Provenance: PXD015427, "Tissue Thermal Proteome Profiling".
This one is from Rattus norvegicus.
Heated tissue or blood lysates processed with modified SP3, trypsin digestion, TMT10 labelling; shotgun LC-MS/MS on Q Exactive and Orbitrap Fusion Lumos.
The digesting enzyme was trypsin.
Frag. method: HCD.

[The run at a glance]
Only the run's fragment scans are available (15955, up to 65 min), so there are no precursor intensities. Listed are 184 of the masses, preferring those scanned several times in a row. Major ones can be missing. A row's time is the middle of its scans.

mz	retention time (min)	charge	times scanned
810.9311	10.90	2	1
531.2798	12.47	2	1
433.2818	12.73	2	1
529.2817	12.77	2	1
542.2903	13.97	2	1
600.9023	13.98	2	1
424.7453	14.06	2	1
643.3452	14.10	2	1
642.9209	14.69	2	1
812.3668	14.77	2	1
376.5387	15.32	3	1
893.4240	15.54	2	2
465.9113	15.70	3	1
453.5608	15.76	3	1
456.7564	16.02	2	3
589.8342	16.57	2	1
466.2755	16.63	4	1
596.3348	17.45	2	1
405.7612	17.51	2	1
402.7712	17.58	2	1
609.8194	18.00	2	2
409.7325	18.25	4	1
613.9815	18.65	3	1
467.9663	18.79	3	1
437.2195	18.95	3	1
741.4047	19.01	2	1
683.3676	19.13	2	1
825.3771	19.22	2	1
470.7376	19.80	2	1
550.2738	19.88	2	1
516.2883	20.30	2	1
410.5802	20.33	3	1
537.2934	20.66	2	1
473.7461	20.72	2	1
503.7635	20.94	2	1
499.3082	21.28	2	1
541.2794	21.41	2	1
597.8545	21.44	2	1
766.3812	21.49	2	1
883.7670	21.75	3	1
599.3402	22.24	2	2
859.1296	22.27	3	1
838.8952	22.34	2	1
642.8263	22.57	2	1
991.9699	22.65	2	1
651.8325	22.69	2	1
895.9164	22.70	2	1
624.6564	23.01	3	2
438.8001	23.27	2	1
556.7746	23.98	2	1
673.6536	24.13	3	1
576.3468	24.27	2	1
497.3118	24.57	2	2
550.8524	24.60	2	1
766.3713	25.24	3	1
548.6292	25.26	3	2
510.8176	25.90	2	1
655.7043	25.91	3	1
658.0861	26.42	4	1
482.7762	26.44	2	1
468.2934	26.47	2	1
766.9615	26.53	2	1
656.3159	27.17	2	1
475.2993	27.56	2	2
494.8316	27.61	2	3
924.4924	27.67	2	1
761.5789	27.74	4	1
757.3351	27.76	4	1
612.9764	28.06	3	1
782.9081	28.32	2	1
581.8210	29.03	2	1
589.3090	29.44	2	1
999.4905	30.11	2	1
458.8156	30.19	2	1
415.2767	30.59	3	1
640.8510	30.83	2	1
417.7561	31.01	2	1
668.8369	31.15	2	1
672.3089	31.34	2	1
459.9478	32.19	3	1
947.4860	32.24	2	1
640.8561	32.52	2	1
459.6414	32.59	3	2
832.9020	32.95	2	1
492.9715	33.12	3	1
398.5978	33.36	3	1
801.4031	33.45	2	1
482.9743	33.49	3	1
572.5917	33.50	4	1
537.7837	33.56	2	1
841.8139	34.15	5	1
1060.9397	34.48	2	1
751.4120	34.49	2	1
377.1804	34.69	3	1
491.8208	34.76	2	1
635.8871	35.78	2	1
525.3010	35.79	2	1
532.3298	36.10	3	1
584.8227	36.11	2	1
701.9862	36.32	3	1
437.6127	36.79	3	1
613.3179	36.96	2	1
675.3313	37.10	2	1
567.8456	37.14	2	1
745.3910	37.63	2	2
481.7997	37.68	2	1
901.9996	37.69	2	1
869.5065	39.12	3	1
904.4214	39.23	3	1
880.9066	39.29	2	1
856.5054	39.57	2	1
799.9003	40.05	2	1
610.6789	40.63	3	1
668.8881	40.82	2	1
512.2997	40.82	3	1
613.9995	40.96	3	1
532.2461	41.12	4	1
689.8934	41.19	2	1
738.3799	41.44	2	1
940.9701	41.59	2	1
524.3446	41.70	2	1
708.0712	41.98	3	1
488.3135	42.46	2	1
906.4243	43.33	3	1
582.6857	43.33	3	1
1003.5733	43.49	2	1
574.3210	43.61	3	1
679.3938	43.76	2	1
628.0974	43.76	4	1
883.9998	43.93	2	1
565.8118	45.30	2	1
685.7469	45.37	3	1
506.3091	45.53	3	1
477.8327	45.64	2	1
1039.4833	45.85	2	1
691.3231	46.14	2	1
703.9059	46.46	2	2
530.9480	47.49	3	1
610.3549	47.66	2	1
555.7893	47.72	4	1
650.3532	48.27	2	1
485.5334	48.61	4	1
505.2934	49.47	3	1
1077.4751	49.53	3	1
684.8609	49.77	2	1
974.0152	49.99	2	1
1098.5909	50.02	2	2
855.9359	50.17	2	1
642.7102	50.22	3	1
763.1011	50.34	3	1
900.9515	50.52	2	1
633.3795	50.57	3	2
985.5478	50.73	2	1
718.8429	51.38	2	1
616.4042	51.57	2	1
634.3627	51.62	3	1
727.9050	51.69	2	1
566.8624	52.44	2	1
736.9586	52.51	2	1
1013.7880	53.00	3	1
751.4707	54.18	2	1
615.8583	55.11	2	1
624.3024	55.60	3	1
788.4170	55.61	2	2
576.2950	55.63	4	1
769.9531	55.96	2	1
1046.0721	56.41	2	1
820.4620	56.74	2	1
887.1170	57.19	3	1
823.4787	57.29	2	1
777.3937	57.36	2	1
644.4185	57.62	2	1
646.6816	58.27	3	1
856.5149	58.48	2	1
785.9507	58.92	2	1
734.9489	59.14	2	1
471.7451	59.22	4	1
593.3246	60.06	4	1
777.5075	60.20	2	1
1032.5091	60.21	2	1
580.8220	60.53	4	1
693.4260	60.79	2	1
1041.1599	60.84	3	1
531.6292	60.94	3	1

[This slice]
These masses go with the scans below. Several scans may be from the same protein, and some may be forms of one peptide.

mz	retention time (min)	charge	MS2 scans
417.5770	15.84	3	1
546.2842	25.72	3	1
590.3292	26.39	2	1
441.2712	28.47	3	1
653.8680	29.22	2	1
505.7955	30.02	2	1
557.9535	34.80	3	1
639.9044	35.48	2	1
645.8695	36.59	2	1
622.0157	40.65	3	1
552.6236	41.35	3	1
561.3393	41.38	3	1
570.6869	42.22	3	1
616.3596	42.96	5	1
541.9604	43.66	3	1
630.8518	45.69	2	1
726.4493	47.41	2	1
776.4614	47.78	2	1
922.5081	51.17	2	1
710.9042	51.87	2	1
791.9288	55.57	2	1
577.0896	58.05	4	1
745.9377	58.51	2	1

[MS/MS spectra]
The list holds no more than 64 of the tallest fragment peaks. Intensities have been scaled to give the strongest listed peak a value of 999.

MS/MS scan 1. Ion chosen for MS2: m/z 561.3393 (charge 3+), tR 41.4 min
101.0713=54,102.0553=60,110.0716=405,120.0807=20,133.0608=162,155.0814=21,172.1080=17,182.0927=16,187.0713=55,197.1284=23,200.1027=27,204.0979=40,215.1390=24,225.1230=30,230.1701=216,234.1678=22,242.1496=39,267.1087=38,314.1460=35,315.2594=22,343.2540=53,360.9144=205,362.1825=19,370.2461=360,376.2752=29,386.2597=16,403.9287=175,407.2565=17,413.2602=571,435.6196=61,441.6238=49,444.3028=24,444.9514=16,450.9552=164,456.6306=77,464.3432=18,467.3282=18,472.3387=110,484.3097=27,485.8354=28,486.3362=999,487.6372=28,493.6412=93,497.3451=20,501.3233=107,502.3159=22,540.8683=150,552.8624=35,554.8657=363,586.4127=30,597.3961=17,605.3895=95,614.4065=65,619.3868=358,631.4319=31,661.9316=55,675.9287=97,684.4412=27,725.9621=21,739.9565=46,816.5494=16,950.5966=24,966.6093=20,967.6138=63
Ions assigned: 133.0608 -> y1 | 204.0979 -> y2 | 343.2540 -> b1 | 444.3028 -> b2 | 501.3233 -> b3 | 614.4065 -> b4 | 486.3362 -> b5(2+) | 554.8657 -> b6(2+) | 619.3868 -> b7(2+) | 675.9287 -> b8(2+) | 739.9565 -> b9(2+) | 187.0713 -> y2-NH3 | 314.1460 -> y3-H2O | 315.2594 -> a1 | 586.4127 -> a4 | 172.1080 -> int. QA-CO | 200.1027 -> int. QA | 242.1496 -> int. LQ | 267.1087 -> int. HE | 101.0713 -> imm Q | 102.0553 -> imm E | 110.0716 -> imm H | 230.1701 -> tag ion
Putative IDs: {"(tmt)-LTGIK(tmt)HELQAN": "secure"}
Protein: Cofilin-1 (Cfl1, P45592)

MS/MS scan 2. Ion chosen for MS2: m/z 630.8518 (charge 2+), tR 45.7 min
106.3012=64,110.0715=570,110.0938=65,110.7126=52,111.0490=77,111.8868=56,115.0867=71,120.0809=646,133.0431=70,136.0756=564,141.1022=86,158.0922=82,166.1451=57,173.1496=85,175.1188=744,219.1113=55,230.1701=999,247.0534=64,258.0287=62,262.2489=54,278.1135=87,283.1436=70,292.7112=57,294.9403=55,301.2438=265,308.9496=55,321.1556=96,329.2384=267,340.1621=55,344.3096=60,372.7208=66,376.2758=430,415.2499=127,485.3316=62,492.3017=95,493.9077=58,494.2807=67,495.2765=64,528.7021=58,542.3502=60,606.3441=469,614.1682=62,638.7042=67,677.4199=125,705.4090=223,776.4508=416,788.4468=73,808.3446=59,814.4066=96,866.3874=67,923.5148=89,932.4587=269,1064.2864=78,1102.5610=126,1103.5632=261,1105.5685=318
Ions assigned: 175.1188 -> y1 | 932.4587 -> y7 | 329.2384 -> b1 | 492.3017 -> b2 | 606.3441 -> b3 | 705.4090 -> b4 | 776.4508 -> b5 | 923.5148 -> b6 | 158.0922 -> y1-NH3 | 321.1556 -> y2-NH3 | 301.2438 -> a1 | 677.4199 -> a4 | 219.1113 -> int. AF | 278.1135 -> int. YN | 120.0809 -> imm F | 136.0756 -> imm Y | 230.1701 -> tag ion
Putative IDs: {"(tmt)-VYNVAFYR": "secure"}
Protein: High affinity immunoglobulin gamma Fc receptor I (Fcgr1a, A0A0B4J2J0)

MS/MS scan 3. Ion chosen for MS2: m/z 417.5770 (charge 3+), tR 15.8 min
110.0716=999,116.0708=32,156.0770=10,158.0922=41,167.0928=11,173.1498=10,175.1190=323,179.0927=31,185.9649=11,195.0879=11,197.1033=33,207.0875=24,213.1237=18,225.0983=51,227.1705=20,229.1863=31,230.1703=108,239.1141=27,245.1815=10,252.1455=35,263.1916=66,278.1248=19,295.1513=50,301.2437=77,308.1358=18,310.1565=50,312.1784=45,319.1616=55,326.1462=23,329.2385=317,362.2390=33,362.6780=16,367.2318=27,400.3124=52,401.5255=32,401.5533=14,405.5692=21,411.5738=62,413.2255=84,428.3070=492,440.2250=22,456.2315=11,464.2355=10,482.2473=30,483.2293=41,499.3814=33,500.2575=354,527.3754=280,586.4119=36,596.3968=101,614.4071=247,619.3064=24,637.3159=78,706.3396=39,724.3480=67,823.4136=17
Ions assigned: 175.1190 -> y1 | 312.1784 -> y2 | 413.2255 -> y3 | 500.2575 -> y4 | 637.3159 -> y5 | 319.1616 -> y5(2+) | 724.3480 -> y6 | 362.6780 -> y6(2+) | 823.4136 -> y7 | 329.2385 -> b1 | 428.3070 -> b2 | 527.3754 -> b3 | 614.4071 -> b4 | 158.0922 -> y1-NH3 | 295.1513 -> y2-NH3 | 482.2473 -> y4-H2O | 483.2293 -> y4-NH3 | 619.3064 -> y5-H2O | 310.1565 -> y5-H2O(2+) | 706.3396 -> y6-H2O | 596.3968 -> b4-H2O | 367.2318 -> b5-H2O(2+) | 301.2437 -> a1 | 400.3124 -> a2 | 499.3814 -> a3 | 586.4119 -> a4 | 411.5738 -> precursor-H2O(3+) | 197.1033 -> int. SH-CO | 207.0875 -> int. SH-H2O | 225.0983 -> int. SH | 239.1141 -> int. TH | 308.1358 -> int. HST-H2O | 326.1462 -> int. HST | 110.0716 -> imm H | 230.1703 -> tag ion
Putative IDs: {"(tmt)-VVVSHSTHR": "secure"}
Protein: Eukaryotic translation initiation factor 3 subunit M (Eif3m, A6HNV6)

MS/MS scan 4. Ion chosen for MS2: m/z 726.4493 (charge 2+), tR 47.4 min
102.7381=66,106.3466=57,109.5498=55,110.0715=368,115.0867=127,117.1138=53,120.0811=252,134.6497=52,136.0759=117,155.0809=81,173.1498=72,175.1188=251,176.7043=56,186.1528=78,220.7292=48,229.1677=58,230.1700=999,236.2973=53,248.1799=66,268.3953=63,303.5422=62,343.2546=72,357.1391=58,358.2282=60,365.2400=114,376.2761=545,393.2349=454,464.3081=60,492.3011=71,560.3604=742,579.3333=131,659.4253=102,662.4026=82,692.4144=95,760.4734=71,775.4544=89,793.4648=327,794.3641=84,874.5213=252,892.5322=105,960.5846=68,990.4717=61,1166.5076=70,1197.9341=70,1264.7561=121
Ions assigned: 376.2761 -> y1 | 560.3604 -> y3 | 659.4253 -> y4 | 760.4734 -> y5 | 960.5846 -> y7 | 393.2349 -> b1 | 492.3011 -> b2 | 579.3333 -> b3 | 692.4144 -> b4 | 793.4648 -> b5 | 892.5322 -> b6 | 775.4544 -> b5-H2O | 874.5213 -> b6-H2O | 365.2400 -> a1 | 464.3081 -> a2 | 136.0759 -> imm Y | 230.1700 -> tag ion
Putative IDs: {"(tmt)-YVSITVPSK(tmt)": "secure"}
Protein: Adenosine 3'-phospho 5'-phosphosulfate transporter 2 (Slc35b3, D4AAG3)

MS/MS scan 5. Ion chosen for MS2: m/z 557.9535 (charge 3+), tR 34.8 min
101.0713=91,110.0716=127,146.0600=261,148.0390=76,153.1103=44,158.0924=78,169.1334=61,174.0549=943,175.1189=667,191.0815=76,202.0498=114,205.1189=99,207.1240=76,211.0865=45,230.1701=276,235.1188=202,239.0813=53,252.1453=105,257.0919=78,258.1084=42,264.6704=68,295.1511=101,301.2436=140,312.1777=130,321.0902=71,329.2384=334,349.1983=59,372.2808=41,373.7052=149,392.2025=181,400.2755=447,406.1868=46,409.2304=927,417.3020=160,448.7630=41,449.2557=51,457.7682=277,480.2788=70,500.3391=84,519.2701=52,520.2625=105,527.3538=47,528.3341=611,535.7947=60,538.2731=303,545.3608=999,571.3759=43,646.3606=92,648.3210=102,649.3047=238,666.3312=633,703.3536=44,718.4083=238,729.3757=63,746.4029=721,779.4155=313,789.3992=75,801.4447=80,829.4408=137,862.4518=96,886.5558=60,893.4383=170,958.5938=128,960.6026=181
Ions assigned: 175.1189 -> y1 | 312.1777 -> y2 | 409.2304 -> y3 | 205.1189 -> y3(2+) | 538.2731 -> y4 | 666.3312 -> y5 | 779.4155 -> y6 | 329.2384 -> b1 | 400.2755 -> b2 | 528.3341 -> b3 | 746.4029 -> b4 | 893.4383 -> b5 | 158.0924 -> y1-NH3 | 295.1511 -> y2-NH3 | 392.2025 -> y3-NH3 | 520.2625 -> y4-H2O | 648.3210 -> y5-H2O | 649.3047 -> y5-NH3 | 862.4518 -> y7-CH4SO | 729.3757 -> b4-NH3 | 829.4408 -> b5-CH4SO | 301.2436 -> a1 | 372.2808 -> a2 | 500.3391 -> a3 | 718.4083 -> a4 | 207.1240 -> int. PH-CO | 235.1188 -> int. PH | 258.1084 -> int. QE | 101.0713 -> imm Q | 110.0716 -> imm H | 230.1701 -> tag ion
Putative IDs: {"(tmt)-VAQW(diox)M(ox)IQEPHR": "probable"}
Protein: Adenosine kinase (Adk, Q64640)

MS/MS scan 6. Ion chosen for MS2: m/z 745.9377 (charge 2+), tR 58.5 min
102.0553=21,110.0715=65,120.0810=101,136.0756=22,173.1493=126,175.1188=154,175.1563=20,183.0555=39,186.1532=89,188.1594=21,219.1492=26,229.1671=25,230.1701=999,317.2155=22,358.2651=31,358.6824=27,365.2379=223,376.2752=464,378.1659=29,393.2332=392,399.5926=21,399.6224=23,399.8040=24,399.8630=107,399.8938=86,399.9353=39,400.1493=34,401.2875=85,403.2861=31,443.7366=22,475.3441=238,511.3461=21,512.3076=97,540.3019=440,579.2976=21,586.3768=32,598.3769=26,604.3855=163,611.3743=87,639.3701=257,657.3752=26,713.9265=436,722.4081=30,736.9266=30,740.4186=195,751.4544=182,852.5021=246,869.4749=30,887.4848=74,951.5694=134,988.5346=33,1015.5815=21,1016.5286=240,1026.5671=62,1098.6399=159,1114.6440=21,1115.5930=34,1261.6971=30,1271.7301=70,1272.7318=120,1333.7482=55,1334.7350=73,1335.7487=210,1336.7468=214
Ions assigned: 376.2752 -> y1 | 475.3441 -> y2 | 604.3855 -> y3 | 751.4544 -> y4 | 852.5021 -> y5 | 951.5694 -> y6 | 1098.6399 -> y7 | 393.2332 -> b1 | 540.3019 -> b2 | 639.3701 -> b3 | 740.4186 -> b4 | 887.4848 -> b5 | 1016.5286 -> b6 | 1115.5930 -> b7 | 358.2651 -> y1-H2O | 586.3768 -> y3-H2O | 722.4081 -> b4-H2O | 869.4749 -> b5-H2O | 365.2379 -> a1 | 512.3076 -> a2 | 611.3743 -> a3 | 988.5346 -> a6 | 736.9266 -> precursor-H2O(2+) | 378.1659 -> int. TFE | 102.0553 -> imm E | 120.0810 -> imm F | 136.0756 -> imm Y | 230.1701 -> tag ion
Putative IDs: {"(tmt)-YFVTFEVK(tmt)": "secure"}
Protein: NADH dehydrogenase [ubiquinone] 1 alpha subcomplex assembly factor 4 (Ndufaf4, Q9NQR8)

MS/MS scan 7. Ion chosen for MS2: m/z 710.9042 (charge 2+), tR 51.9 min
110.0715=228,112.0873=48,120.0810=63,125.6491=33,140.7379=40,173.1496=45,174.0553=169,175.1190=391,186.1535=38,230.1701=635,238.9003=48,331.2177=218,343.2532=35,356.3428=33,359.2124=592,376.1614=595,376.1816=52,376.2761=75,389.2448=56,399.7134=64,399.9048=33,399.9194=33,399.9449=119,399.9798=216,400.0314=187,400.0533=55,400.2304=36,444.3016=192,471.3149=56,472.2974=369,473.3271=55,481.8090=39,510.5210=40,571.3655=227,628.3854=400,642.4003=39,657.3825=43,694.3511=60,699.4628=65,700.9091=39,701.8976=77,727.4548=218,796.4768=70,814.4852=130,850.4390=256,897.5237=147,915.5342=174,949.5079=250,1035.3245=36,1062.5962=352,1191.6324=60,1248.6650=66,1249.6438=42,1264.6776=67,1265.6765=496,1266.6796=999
Ions assigned: 175.1190 -> y1 | 694.3511 -> y5 | 850.4390 -> y7 | 949.5079 -> y8 | 1062.5962 -> y9 | 359.2124 -> b1 | 472.2974 -> b2 | 571.3655 -> b3 | 628.3854 -> b4 | 727.4548 -> b5 | 814.4852 -> b6 | 915.5342 -> b7 | 376.1614 -> y2-NH3 | 796.4768 -> b6-H2O | 897.5237 -> b7-H2O | 331.2177 -> a1 | 444.3016 -> a2 | 699.4628 -> a5 | 701.8976 -> precursor-H2O(2+) | 112.0873 -> imm R-NH3 | 230.1701 -> tag ion
Putative IDs: {"(tmt)-EIVGVSTIW(diox)R": "probable"}
Protein: Acyl-CoA thioesterase 9 (Acot9, F7ETS0)

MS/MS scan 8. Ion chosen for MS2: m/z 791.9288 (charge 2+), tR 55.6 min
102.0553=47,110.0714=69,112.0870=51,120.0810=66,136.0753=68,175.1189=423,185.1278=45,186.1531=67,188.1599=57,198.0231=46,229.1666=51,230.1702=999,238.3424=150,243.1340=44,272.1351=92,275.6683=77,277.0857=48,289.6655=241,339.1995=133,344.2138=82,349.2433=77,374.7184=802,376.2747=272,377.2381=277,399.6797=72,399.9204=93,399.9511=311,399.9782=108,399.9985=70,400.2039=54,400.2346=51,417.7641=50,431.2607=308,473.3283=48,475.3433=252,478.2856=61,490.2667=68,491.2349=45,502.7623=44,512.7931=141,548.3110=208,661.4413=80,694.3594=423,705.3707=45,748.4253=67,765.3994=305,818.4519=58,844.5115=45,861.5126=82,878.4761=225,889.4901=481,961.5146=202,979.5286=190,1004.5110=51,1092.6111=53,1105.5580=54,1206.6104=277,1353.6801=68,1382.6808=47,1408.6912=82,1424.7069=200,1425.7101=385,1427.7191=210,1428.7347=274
Ions assigned: 175.1189 -> y1 | 491.2349 -> y4 | 705.3707 -> y6 | 818.4519 -> y7 | 889.4901 -> y8 | 1004.5110 -> y9 | 502.7623 -> y9(2+) | 1105.5580 -> y10 | 1206.6104 -> y11 | 377.2381 -> b1 | 478.2856 -> b2 | 694.3594 -> b4 | 765.3994 -> b5 | 878.4761 -> b6 | 979.5286 -> b7 | 1092.6111 -> b8 | 272.1351 -> y2-NH3 | 961.5146 -> b7-H2O | 349.2433 -> a1 | 112.0870 -> imm R-NH3 | 120.0810 -> imm F | 230.1702 -> tag ion
Putative IDs: {"(tmt)-FTTDAITLAMNR": "secure"}
Protein: Proteasome subunit beta type-9 (Psmb9, P28077)

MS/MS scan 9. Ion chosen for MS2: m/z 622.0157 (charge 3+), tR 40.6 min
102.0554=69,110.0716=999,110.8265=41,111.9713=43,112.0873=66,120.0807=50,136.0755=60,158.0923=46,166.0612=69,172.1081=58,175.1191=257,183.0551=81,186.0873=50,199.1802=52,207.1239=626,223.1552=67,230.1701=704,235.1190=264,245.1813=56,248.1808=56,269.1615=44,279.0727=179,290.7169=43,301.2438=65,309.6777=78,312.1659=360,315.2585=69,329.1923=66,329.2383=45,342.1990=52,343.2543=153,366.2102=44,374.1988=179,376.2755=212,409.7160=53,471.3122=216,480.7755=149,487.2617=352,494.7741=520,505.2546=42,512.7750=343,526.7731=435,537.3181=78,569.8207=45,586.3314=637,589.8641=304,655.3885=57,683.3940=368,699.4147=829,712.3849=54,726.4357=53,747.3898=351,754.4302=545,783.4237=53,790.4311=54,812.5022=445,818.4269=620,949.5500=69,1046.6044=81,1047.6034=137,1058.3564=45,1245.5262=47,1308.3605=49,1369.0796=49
Ions assigned: 175.1191 -> y1 | 329.1923 -> y3 | 487.2617 -> y5 | 586.3314 -> y6 | 699.4147 -> y7 | 812.5022 -> y8 | 949.5500 -> y9 | 1046.6044 -> y10 | 343.2543 -> b1 | 471.3122 -> b2 | 747.3898 -> b4 | 818.4269 -> b5 | 526.7731 -> b7(2+) | 158.0923 -> y1-NH3 | 312.1659 -> y3-NH3 | 683.3940 -> b4-CH4SO | 754.4302 -> b5-CH4SO | 315.2585 -> a1 | 790.4311 -> a5 | 207.1239 -> int. PH-CO | 235.1190 -> int. PH | 102.0554 -> imm E | 110.0716 -> imm H | 112.0873 -> imm R-NH3 | 230.1701 -> tag ion
Putative IDs: {"(tmt)-LQM(ox)EAPHIIVGTPGR": "secure"}
Protein: a variant or close relative of Eukaryotic initiation factor 4A-II (Eif4a2, Q5RKI1)

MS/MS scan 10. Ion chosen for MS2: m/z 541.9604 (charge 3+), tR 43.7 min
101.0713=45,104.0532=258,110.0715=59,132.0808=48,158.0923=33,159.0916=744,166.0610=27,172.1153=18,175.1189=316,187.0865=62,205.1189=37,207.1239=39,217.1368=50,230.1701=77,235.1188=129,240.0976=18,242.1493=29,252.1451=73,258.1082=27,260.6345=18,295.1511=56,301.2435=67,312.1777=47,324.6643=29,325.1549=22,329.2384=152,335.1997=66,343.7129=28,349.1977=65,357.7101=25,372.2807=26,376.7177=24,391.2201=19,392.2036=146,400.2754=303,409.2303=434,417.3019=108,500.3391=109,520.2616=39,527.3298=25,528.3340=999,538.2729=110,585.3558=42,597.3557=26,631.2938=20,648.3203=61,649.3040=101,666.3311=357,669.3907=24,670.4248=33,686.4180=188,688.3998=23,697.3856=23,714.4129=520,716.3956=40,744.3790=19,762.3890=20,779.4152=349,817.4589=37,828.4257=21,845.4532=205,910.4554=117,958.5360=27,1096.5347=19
Against scan 5, this peptide measures about 47.98 Da lighter. The peaks in common include scan 5's b3, y1, y2, y3, y3(2+), y4, y5 and y6. Shifted by that mass: scan 5's b5 to 845.4532.
Ions assigned: 175.1189 -> y1 | 312.1777 -> y2 | 409.2303 -> y3 | 205.1189 -> y3(2+) | 538.2729 -> y4 | 666.3311 -> y5 | 779.4152 -> y6 | 910.4554 -> y7 | 1096.5347 -> y8 | 648.3203 -> y10(2+) | 329.2384 -> b1 | 400.2754 -> b2 | 528.3340 -> b3 | 714.4129 -> b4 | 845.4532 -> b5 | 958.5360 -> b6 | 158.0923 -> y1-NH3 | 295.1511 -> y2-NH3 | 391.2201 -> y3-H2O | 392.2036 -> y3-NH3 | 520.2616 -> y4-H2O | 260.6345 -> y4-H2O(2+) | 649.3040 -> y5-NH3 | 324.6643 -> y5-H2O(2+) | 325.1549 -> y5-NH3(2+) | 762.3890 -> y6-NH3 | 697.3856 -> b4-NH3 | 828.4257 -> b5-NH3 | 301.2435 -> a1 | 372.2807 -> a2 | 500.3391 -> a3 | 686.4180 -> a4 | 817.4589 -> a5 | 207.1239 -> int. PH-CO | 235.1188 -> int. PH | 240.0976 -> int. QE-H2O | 242.1493 -> int. IQ | 258.1082 -> int. QE | 101.0713 -> imm Q | 104.0532 -> imm M | 110.0715 -> imm H | 159.0916 -> imm W | 230.1701 -> tag ion
Putative IDs: {"(tmt)-VAQWMIQEPHR": "secure"}
Protein: Adenosine kinase (Adk, Q64640)

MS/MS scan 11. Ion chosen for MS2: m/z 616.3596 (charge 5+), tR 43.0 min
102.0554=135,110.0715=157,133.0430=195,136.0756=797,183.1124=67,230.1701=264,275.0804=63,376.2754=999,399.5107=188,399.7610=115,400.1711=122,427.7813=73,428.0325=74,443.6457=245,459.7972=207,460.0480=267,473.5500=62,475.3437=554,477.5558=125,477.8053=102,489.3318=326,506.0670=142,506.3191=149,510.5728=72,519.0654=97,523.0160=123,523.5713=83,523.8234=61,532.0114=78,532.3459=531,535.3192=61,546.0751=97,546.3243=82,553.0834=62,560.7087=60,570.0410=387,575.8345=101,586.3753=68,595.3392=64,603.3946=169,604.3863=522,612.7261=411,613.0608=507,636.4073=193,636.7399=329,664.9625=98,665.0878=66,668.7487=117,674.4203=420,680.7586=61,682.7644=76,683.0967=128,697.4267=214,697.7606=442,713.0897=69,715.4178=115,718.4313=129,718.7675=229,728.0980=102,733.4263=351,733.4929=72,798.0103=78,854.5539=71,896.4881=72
Ions assigned: 376.2754 -> y1 | 475.3437 -> y2 | 604.3863 -> y3 | 733.4263 -> y4 | 896.4881 -> y5 | 664.9625 -> b6(2+) | 443.6457 -> b6(3+) | 733.4929 -> b7(2+) | 489.3318 -> b7(3+) | 798.0103 -> b8(2+) | 532.3459 -> b8(3+) | 854.5539 -> b9(2+) | 570.0410 -> b9(3+) | 612.7261 -> b10(3+) | 636.4073 -> b11(3+) | 674.4203 -> b12(3+) | 586.3753 -> y3-H2O | 715.4178 -> y4-H2O | 275.0804 -> int. NC(cam) | 102.0554 -> imm E | 110.0715 -> imm H | 133.0430 -> imm C(cam) | 136.0756 -> imm Y | 230.1701 -> tag ion | 613.0608 -> b10(3+) 13C | 636.7399 -> b11(3+) 13C
Putative IDs: {"(tmt)-K(tmt)LTGIK(tmt)HELQANC(cam)YEEVK(tmt) at M+1": "secure"}
Protein: Cofilin-1 (Cfl1, P45592)

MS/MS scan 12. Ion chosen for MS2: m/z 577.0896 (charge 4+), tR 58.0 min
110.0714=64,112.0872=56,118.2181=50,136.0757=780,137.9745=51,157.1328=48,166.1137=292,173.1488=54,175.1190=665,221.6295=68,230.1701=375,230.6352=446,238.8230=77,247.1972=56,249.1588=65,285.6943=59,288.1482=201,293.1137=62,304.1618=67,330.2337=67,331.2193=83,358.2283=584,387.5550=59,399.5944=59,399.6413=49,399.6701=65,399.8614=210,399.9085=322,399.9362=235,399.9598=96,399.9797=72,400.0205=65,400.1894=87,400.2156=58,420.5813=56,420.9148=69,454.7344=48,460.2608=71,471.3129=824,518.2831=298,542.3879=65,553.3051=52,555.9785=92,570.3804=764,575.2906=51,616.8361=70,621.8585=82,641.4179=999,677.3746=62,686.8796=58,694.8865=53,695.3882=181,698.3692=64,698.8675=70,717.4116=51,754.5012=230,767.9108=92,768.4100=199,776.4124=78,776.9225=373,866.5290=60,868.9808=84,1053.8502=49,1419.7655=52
Ions assigned: 175.1190 -> y1 | 331.2193 -> y2 | 166.1137 -> y2(2+) | 460.2608 -> y3 | 230.6352 -> y3(2+) | 575.2906 -> y4 | 288.1482 -> y4(2+) | 387.5550 -> y7(3+) | 420.5813 -> y8(3+) | 694.8865 -> y9(2+) | 776.4124 -> y10(2+) | 358.2283 -> b1 | 471.3129 -> b2 | 570.3804 -> b3 | 641.4179 -> b4 | 754.5012 -> b5 | 221.6295 -> y3-H2O(2+) | 621.8585 -> y8-NH3(2+) | 767.9108 -> y10-NH3(2+) | 330.2337 -> a1 | 542.3879 -> a3 | 293.1137 -> int. YE | 112.0872 -> imm R-NH3 | 136.0757 -> imm Y | 230.1701 -> tag ion | 420.9148 -> y8(3+) 13C
Putative IDs: {"(tmt)-QLVAIYEVLK(tmt)DDERR": "secure"}
Protein: DnaJ homolog subfamily C member 1 (Dnajc1, F1LVX1)

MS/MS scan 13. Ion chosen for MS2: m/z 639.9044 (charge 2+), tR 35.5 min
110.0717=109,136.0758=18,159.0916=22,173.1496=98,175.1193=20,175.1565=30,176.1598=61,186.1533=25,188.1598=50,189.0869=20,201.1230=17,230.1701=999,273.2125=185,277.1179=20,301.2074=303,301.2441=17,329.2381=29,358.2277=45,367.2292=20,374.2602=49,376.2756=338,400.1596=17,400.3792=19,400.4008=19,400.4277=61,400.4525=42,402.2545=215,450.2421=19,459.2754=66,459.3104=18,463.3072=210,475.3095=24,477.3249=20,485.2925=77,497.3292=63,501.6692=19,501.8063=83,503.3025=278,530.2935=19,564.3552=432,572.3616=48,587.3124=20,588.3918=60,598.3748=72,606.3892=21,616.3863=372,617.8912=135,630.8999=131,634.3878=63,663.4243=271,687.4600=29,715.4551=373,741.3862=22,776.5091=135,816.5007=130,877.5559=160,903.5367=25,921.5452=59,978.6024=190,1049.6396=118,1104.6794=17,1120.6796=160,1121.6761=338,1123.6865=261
Ions assigned: 376.2756 -> y1 | 463.3072 -> y2 | 564.3552 -> y3 | 663.4243 -> y4 | 776.5091 -> y5 | 877.5559 -> y6 | 978.6024 -> y7 | 301.2074 -> b1 | 402.2545 -> b2 | 503.3025 -> b3 | 616.3863 -> b4 | 715.4551 -> b5 | 816.5007 -> b6 | 903.5367 -> b7 | 485.2925 -> b3-H2O | 598.3748 -> b4-H2O | 273.2125 -> a1 | 374.2602 -> a2 | 475.3095 -> a3 | 588.3918 -> a4 | 687.4600 -> a5 | 630.8999 -> precursor-H2O(2+) | 189.0869 -> int. TS | 201.1230 -> int. VT | 230.1701 -> tag ion
Putative IDs: {"(tmt)-ATTLVTSK(tmt)": "secure"}
Protein: Rho GTPase-activating protein 39 (Arhgap39, A6HSD4)

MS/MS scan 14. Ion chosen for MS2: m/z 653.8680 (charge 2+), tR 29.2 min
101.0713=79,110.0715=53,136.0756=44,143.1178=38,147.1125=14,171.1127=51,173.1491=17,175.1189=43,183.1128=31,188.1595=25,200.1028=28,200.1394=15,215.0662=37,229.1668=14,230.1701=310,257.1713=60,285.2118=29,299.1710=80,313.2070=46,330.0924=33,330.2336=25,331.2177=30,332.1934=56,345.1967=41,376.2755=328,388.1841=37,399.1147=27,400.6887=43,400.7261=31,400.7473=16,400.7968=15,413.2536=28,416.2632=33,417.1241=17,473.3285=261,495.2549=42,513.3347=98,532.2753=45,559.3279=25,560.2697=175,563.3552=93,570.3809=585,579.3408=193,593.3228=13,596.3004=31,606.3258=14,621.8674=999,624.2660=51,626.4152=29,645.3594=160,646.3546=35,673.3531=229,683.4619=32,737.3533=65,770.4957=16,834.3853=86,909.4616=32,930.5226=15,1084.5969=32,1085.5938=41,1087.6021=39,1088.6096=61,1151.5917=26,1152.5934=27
Ions assigned: 376.2755 -> y1 | 473.3285 -> y2 | 570.3809 -> y3 | 683.4619 -> y4 | 770.4957 -> y5 | 930.5226 -> y6 | 624.2660 -> b3 | 737.3533 -> b4 | 560.2697 -> b3-CH4SO | 673.3531 -> b4-CH4SO | 621.8674 -> precursor-CH4SO(2+) | 645.3594 -> precursor-NH3(2+) | 230.1701 -> tag ion
Putative IDs: {"(tmt)-M(ox)C(cam)SIPPK(tmt)": "secure"}
Protein: Calcium-regulated heat stable protein 1 (Carhsp1, Q9WU49)

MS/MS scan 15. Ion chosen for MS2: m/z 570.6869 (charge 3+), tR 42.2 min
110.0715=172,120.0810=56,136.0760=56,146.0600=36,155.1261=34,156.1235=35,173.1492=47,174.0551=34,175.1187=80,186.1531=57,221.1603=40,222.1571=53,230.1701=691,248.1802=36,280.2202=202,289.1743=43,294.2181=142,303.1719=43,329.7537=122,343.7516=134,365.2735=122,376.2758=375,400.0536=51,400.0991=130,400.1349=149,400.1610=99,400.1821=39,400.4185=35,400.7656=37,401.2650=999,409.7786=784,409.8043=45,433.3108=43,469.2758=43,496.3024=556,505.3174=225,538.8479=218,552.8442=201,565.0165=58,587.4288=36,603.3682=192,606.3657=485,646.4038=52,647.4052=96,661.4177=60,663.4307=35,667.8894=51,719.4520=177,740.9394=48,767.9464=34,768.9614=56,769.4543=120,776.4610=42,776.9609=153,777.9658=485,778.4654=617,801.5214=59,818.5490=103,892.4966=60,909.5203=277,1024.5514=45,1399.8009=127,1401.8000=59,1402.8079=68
Ions assigned: 376.2758 -> y1 | 505.3174 -> y2 | 606.3657 -> y3 | 719.4520 -> y4 | 909.5203 -> y5 | 1024.5514 -> y6 | 587.4288 -> b1 | 294.2181 -> b1(2+) | 343.7516 -> b2(2+) | 801.5214 -> b3 | 401.2650 -> b3(2+) | 496.3024 -> b4(2+) | 552.8442 -> b5(2+) | 603.3682 -> b6(2+) | 667.8894 -> b7(2+) | 892.4966 -> y5-NH3 | 230.1701 -> tag ion
Putative IDs: {"(tmt)-K(tmt)VDW(kyn)LTEK(tmt)": "probable"}
Protein: Eukaryotic initiation factor 4A-II (Eif4a2, Q5RKI1) (or a close relative)

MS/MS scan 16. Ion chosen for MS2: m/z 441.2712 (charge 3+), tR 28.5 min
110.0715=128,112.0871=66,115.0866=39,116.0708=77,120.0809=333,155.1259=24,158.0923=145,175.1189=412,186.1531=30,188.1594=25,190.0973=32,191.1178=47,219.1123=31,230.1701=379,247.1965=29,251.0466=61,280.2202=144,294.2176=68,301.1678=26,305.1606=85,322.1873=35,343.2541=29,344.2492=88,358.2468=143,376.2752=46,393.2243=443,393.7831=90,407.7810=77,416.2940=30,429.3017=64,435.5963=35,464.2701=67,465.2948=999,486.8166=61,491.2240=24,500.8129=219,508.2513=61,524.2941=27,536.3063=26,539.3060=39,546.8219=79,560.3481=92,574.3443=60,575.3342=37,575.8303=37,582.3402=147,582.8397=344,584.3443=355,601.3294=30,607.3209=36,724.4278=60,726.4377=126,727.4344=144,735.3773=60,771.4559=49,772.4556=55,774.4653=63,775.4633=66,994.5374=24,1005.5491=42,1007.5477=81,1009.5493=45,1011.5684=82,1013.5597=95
Ions assigned: 175.1189 -> y1 | 322.1873 -> y2 | 393.2243 -> y3 | 508.2513 -> y4 | 607.3209 -> y5 | 735.3773 -> y6 | 294.2176 -> b1(2+) | 358.2468 -> b2(2+) | 407.7810 -> b3(2+) | 465.2948 -> b4(2+) | 500.8129 -> b5(2+) | 574.3443 -> b6(2+) | 158.0923 -> y1-NH3 | 305.1606 -> y2-NH3 | 491.2240 -> y4-NH3 | 435.5963 -> precursor-NH3(3+) | 191.1178 -> int. AF-CO | 219.1123 -> int. AF | 112.0871 -> imm R-NH3 | 120.0809 -> imm F | 230.1701 -> tag ion
Putative IDs: {"(tmt)-K(tmt)QVDAFR": "secure"}
Protein: Proteasome activator complex subunit 2 (Psme2, Q63798)

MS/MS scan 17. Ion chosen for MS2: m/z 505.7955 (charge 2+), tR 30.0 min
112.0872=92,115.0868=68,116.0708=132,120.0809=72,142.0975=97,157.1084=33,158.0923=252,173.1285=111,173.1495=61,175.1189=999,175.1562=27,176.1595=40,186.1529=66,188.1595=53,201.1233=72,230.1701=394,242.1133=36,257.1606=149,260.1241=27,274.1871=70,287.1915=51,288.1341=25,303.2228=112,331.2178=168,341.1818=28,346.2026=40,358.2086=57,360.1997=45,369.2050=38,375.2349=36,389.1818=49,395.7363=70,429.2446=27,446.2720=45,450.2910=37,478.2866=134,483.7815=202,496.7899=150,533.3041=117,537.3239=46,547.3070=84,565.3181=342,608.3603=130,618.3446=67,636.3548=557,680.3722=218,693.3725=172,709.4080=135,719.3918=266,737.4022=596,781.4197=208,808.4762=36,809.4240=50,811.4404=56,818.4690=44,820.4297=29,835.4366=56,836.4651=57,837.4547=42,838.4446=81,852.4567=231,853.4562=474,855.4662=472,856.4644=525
Ions assigned: 175.1189 -> y1 | 274.1871 -> y2 | 375.2349 -> y3 | 446.2720 -> y4 | 533.3041 -> y5 | 680.3722 -> y6 | 331.2178 -> b1 | 478.2866 -> b2 | 565.3181 -> b3 | 636.3548 -> b4 | 737.4022 -> b5 | 836.4651 -> b6 | 157.1084 -> y1-H2O | 158.0923 -> y1-NH3 | 257.1606 -> y2-NH3 | 358.2086 -> y3-NH3 | 429.2446 -> y4-NH3 | 547.3070 -> b3-H2O | 618.3446 -> b4-H2O | 719.3918 -> b5-H2O | 303.2228 -> a1 | 450.2910 -> a2 | 537.3239 -> a3 | 608.3603 -> a4 | 709.4080 -> a5 | 808.4762 -> a6 | 496.7899 -> precursor-H2O(2+) | 173.1285 -> int. TV-CO | 201.1233 -> int. TV | 242.1133 -> int. SAT-H2O | 260.1241 -> int. SAT | 112.0872 -> imm R-NH3 | 120.0809 -> imm F | 230.1701 -> tag ion
Putative IDs: {"(tmt)-TFSATVR": "secure"}
Protein: Calcium-regulated heat stable protein 1 (Carhsp1, Q9WU49)

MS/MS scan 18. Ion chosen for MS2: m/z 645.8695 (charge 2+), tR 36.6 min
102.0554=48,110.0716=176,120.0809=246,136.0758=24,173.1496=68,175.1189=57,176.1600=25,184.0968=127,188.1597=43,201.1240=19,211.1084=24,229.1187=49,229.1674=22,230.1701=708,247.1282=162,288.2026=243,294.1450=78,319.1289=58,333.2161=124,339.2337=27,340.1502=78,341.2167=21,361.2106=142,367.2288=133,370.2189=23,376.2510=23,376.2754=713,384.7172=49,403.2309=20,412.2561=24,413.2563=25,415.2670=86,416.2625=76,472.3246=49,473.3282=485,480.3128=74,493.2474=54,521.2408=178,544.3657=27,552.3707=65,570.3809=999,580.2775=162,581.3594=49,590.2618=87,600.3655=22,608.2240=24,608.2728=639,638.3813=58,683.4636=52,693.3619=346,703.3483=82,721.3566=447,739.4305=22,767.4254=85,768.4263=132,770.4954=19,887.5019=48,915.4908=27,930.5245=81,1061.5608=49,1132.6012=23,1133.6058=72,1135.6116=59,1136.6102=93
Relative to scan 14, the neutral mass is about 16.00 Da lighter. Recurring here: scan 14's y1, y2, y3, y4, y5 and y6. Shifted by that mass: scan 14's b3 to 608.2728, b4 to 721.3566.
Ions assigned: 376.2754 -> y1 | 473.3282 -> y2 | 570.3809 -> y3 | 683.4636 -> y4 | 770.4954 -> y5 | 930.5245 -> y6 | 361.2106 -> b1 | 521.2408 -> b2 | 608.2728 -> b3 | 721.3566 -> b4 | 552.3707 -> y3-H2O | 590.2618 -> b3-H2O | 703.3483 -> b4-H2O | 333.2161 -> a1 | 493.2474 -> a2 | 580.2775 -> a3 | 693.3619 -> a4 | 201.1240 -> int. SI | 230.1701 -> tag ion
Putative IDs: {"(tmt)-MC(cam)SIPPK(tmt)": "secure"}
Protein: Calcium-regulated heat stable protein 1 (Carhsp1, Q9WU49)

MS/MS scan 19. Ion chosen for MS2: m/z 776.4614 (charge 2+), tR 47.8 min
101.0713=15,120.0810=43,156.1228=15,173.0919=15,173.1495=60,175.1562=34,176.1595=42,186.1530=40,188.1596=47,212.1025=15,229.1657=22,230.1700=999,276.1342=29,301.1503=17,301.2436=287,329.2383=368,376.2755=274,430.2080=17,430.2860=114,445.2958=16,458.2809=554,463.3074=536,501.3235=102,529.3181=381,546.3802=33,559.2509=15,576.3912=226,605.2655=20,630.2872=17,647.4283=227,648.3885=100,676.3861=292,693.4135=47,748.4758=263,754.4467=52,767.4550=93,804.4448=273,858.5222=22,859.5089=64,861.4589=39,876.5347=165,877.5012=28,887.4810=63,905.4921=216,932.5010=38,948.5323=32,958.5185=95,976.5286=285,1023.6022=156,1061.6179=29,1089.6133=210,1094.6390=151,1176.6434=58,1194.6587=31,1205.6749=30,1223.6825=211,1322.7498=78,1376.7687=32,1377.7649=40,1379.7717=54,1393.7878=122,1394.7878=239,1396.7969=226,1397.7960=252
Ions assigned: 376.2755 -> y1 | 463.3074 -> y2 | 576.3912 -> y3 | 647.4283 -> y4 | 748.4758 -> y5 | 876.5347 -> y6 | 1023.6022 -> y7 | 1094.6390 -> y8 | 1223.6825 -> y9 | 329.2383 -> b1 | 458.2809 -> b2 | 529.3181 -> b3 | 676.3861 -> b4 | 804.4448 -> b5 | 905.4921 -> b6 | 976.5286 -> b7 | 1089.6133 -> b8 | 1176.6434 -> b9 | 445.2958 -> y2-H2O | 858.5222 -> y6-H2O | 859.5089 -> y6-NH3 | 1205.6749 -> y9-H2O | 887.4810 -> b6-H2O | 958.5185 -> b7-H2O | 301.2436 -> a1 | 430.2860 -> a2 | 501.3235 -> a3 | 648.3885 -> a4 | 877.5012 -> a6 | 948.5323 -> a7 | 1061.6179 -> a8 | 767.4550 -> precursor-H2O(2+) | 173.0919 -> int. TA | 276.1342 -> int. FQ | 301.1503 -> int. QTA | 101.0713 -> imm Q | 120.0810 -> imm F | 230.1700 -> tag ion
Putative IDs: {"(tmt)-VEAFQTAISK(tmt)": "secure"}
Protein: Proteasome activator complex subunit 2 (Psme2, Q63798)

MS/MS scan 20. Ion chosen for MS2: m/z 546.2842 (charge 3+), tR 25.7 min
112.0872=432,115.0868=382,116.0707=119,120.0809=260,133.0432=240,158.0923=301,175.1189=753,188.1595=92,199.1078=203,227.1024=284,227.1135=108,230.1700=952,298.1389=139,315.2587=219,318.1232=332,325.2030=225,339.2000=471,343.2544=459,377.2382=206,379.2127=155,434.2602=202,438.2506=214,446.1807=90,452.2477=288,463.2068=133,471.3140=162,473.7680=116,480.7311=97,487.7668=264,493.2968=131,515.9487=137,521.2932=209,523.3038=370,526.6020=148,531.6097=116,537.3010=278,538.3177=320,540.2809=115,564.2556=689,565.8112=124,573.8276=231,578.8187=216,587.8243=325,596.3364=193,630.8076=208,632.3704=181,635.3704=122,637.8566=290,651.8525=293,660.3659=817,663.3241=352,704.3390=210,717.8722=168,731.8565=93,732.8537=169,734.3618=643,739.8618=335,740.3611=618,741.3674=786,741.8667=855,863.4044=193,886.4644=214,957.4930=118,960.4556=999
Ions assigned: 175.1189 -> y1 | 463.2068 -> y3 | 564.2556 -> y4 | 663.3241 -> y5 | 734.3618 -> y6 | 863.4044 -> y7 | 960.4556 -> y8 | 480.7311 -> y8(2+) | 630.8076 -> y11(2+) | 377.2382 -> b1 | 434.2602 -> b2 | 521.2932 -> b3 | 339.2000 -> b4(2+) | 452.2477 -> b6(2+) | 487.7668 -> b7(2+) | 537.3010 -> b8(2+) | 587.8243 -> b9(2+) | 651.8525 -> b10(2+) | 158.0923 -> y1-NH3 | 318.1232 -> y2-NH3 | 446.1807 -> y3-NH3 | 660.3659 -> b4-NH3 | 379.2127 -> b5-NH3(2+) | 886.4644 -> b6-NH3 | 957.4930 -> b7-NH3 | 578.8187 -> b9-H2O(2+) | 493.2968 -> a3 | 540.2809 -> precursor-H2O(3+) | 199.1078 -> int. PE-CO | 227.1024 -> int. PE | 298.1389 -> int. PEA | 112.0872 -> imm R-NH3 | 120.0809 -> imm F | 133.0432 -> imm C(cam) | 230.1700 -> tag ion
Putative IDs: {"(tmt)-FGSRPEAVTQC(cam)R": "secure"}
Protein: LIM domain and actin-binding protein 1 (Lima1, F1LR10)

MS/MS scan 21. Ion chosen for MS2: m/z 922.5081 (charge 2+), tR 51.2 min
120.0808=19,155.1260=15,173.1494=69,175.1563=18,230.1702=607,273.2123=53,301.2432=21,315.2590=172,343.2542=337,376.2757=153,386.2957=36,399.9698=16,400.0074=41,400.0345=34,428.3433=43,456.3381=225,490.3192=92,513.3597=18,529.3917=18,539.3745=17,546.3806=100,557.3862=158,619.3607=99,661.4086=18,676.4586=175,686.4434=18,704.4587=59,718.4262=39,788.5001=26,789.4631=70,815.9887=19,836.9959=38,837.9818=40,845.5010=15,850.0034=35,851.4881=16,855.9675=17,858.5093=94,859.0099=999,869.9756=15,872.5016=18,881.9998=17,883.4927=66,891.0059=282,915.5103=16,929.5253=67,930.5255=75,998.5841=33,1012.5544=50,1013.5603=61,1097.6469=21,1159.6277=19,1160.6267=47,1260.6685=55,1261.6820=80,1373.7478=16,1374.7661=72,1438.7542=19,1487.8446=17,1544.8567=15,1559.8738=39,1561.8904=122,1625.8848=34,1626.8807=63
Ions assigned: 376.2757 -> y1 | 490.3192 -> y2 | 619.3607 -> y3 | 718.4262 -> y4 | 789.4631 -> y5 | 343.2542 -> b1 | 456.3381 -> b2 | 557.3862 -> b3 | 704.4587 -> b4 | 851.4881 -> b5 | 872.5016 -> y6-CH4SO | 929.5253 -> y7-CH4SO | 539.3745 -> b3-H2O | 686.4434 -> b4-H2O | 315.2590 -> a1 | 428.3433 -> a2 | 529.3917 -> a3 | 676.4586 -> a4 | 120.0808 -> imm F | 230.1702 -> tag ion | 930.5255 -> y7-CH4SO 13C
Putative IDs: {"(tmt)-LLTFM(ox)GM(ox)AVENK(tmt)": "secure"}
Protein: Eukaryotic translation initiation factor 3 subunit M (Eif3m, A6HNV6)

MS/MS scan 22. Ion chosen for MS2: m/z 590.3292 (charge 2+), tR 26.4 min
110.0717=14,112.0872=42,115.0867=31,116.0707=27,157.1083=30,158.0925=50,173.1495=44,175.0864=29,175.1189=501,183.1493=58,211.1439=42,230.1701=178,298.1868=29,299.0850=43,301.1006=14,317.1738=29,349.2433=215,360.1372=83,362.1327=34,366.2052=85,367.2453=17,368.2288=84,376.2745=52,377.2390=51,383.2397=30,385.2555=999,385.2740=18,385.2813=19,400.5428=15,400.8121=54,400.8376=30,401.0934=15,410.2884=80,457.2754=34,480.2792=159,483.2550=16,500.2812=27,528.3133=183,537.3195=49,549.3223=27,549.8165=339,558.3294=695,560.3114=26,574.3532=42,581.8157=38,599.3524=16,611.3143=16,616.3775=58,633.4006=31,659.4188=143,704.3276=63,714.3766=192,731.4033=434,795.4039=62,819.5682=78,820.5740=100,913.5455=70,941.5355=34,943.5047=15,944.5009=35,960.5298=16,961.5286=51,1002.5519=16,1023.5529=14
Ions assigned: 175.1189 -> y1 | 385.2555 -> y3 | 500.2812 -> y4 | 377.2390 -> b1 | 795.4039 -> b4 | 157.1083 -> y1-H2O | 158.0925 -> y1-NH3 | 367.2453 -> y3-H2O | 368.2288 -> y3-NH3 | 483.2550 -> y4-NH3 | 616.3775 -> b3-CH4SO | 731.4033 -> b4-CH4SO | 941.5355 -> b6-CH4SO | 349.2433 -> a1 | 558.3294 -> precursor-CH4SO(2+) | 581.8157 -> precursor-NH3(2+) | 112.0872 -> imm R-NH3 | 230.1701 -> tag ion
Putative IDs: {"(tmt)-FM(ox)RDPIR": "probable"}
Protein: Eukaryotic initiation factor 4A-II (Eif4a2, Q5RKI1)

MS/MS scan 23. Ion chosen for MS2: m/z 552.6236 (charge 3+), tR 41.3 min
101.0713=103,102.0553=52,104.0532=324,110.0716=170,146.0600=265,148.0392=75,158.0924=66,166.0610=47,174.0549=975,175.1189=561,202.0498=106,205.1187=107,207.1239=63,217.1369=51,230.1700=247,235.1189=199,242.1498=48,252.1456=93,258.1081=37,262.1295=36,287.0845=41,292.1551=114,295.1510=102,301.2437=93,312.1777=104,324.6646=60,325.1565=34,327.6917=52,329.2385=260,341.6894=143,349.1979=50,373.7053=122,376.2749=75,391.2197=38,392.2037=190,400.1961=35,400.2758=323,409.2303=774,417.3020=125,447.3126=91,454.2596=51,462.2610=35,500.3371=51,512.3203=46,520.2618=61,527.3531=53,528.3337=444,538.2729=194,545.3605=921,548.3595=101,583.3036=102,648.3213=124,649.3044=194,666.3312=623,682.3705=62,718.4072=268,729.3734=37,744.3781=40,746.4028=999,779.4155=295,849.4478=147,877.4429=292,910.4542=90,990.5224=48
Compared with scan 5, the neutral mass is about 15.99 Da lighter. Shared peaks include scan 5's b4, y1, y2, y3, y3(2+), y4, y5 and y6. Moved by the same mass: scan 5's b5 to 877.4429.
Ions assigned: 175.1189 -> y1 | 312.1777 -> y2 | 409.2303 -> y3 | 205.1187 -> y3(2+) | 538.2729 -> y4 | 666.3312 -> y5 | 779.4155 -> y6 | 910.4542 -> y7 | 329.2385 -> b1 | 400.2758 -> b2 | 528.3337 -> b3 | 746.4028 -> b4 | 877.4429 -> b5 | 990.5224 -> b6 | 158.0924 -> y1-NH3 | 295.1510 -> y2-NH3 | 391.2197 -> y3-H2O | 392.2037 -> y3-NH3 | 520.2618 -> y4-H2O | 648.3213 -> y5-H2O | 649.3044 -> y5-NH3 | 324.6646 -> y5-H2O(2+) | 325.1565 -> y5-NH3(2+) | 729.3734 -> b4-NH3 | 301.2437 -> a1 | 500.3371 -> a3 | 718.4072 -> a4 | 849.4478 -> a5 | 207.1239 -> int. PH-CO | 235.1189 -> int. PH | 242.1498 -> int. IQ | 258.1081 -> int. QE | 101.0713 -> imm Q | 102.0553 -> imm E | 104.0532 -> imm M | 110.0716 -> imm H | 230.1700 -> tag ion
Putative IDs: {"(tmt)-VAQW(diox)MIQEPHR": "probable"}
Protein: Adenosine kinase (Adk, Q64640)

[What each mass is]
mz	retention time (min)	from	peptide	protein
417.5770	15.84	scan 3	(tmt)-VVVSHSTHR	Eif3m
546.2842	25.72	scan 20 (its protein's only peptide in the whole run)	(tmt)-FGSRPEAVTQC(cam)R	Lima1 (rests on one peptide)
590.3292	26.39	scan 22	(tmt)-FM(ox)RDPIR	Eif4a2
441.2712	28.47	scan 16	(tmt)-K(tmt)QVDAFR	Psme2
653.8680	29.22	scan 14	(tmt)-M(ox)C(cam)SIPPK(tmt)	Carhsp1
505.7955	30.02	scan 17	(tmt)-TFSATVR	Carhsp1
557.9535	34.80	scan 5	(tmt)-VAQW(diox)M(ox)IQEPHR	Adk
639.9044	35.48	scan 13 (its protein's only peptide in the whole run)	(tmt)-ATTLVTSK(tmt)	Arhgap39 (rests on one peptide)
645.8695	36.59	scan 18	(tmt)-MC(cam)SIPPK(tmt)	Carhsp1
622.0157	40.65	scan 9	(tmt)-LQM(ox)EAPHIIVGTPGR	a variant or close relative of Eif4a2
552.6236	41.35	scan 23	(tmt)-VAQW(diox)MIQEPHR	Adk
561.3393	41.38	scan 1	(tmt)-LTGIK(tmt)HELQAN	Cfl1
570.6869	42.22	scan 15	(tmt)-K(tmt)VDW(kyn)LTEK(tmt)	Eif4a2 (or a close relative)
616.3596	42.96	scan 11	(tmt)-K(tmt)LTGIK(tmt)HELQANC(cam)YEEVK(tmt) at M+1	Cfl1
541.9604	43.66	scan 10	(tmt)-VAQWMIQEPHR	Adk
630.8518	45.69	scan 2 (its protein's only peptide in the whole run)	(tmt)-VYNVAFYR	Fcgr1a (rests on one peptide)
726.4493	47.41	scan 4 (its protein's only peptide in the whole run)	(tmt)-YVSITVPSK(tmt)	Slc35b3 (rests on one peptide)
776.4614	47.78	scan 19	(tmt)-VEAFQTAISK(tmt)	Psme2
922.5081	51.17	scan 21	(tmt)-LLTFM(ox)GM(ox)AVENK(tmt)	Eif3m
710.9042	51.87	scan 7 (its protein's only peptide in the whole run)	(tmt)-EIVGVSTIW(diox)R	Acot9 (rests on one peptide)
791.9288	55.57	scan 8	(tmt)-FTTDAITLAMNR	Psmb9
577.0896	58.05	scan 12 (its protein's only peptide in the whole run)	(tmt)-QLVAIYEVLK(tmt)DDERR	Dnajc1 (rests on one peptide)
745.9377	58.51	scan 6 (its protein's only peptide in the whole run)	(tmt)-YFVTFEVK(tmt)	Ndufaf4 (rests on one peptide)

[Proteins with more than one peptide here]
- Scans 1 and 11: 2 peptides of Cofilin-1 (Cfl1, P45592). These scans cover residues 127-144 of its 166 residues.
- Scans 3 and 21: 2 peptides of Eukaryotic translation initiation factor 3 subunit M (Eif3m, A6HNV6). These scans cover residues 279-290 and 332-340 of its 374 residues.
- Scans 9, 15 and 22: 3 peptides of Eukaryotic initiation factor 4A-II (Eif4a2, Q5RKI1) or of its close relatives.
- Scans 14, 17 and 18: 2 peptides of Calcium-regulated heat stable protein 1 (Carhsp1, Q9WU49). These scans cover residues 50-56 and 111-117 of its 147 residues.
- Scans 16 and 19: 2 peptides of Proteasome activator complex subunit 2 (Psme2, Q63798). These scans cover residues 15-21 and 156-165 of its 238 residues.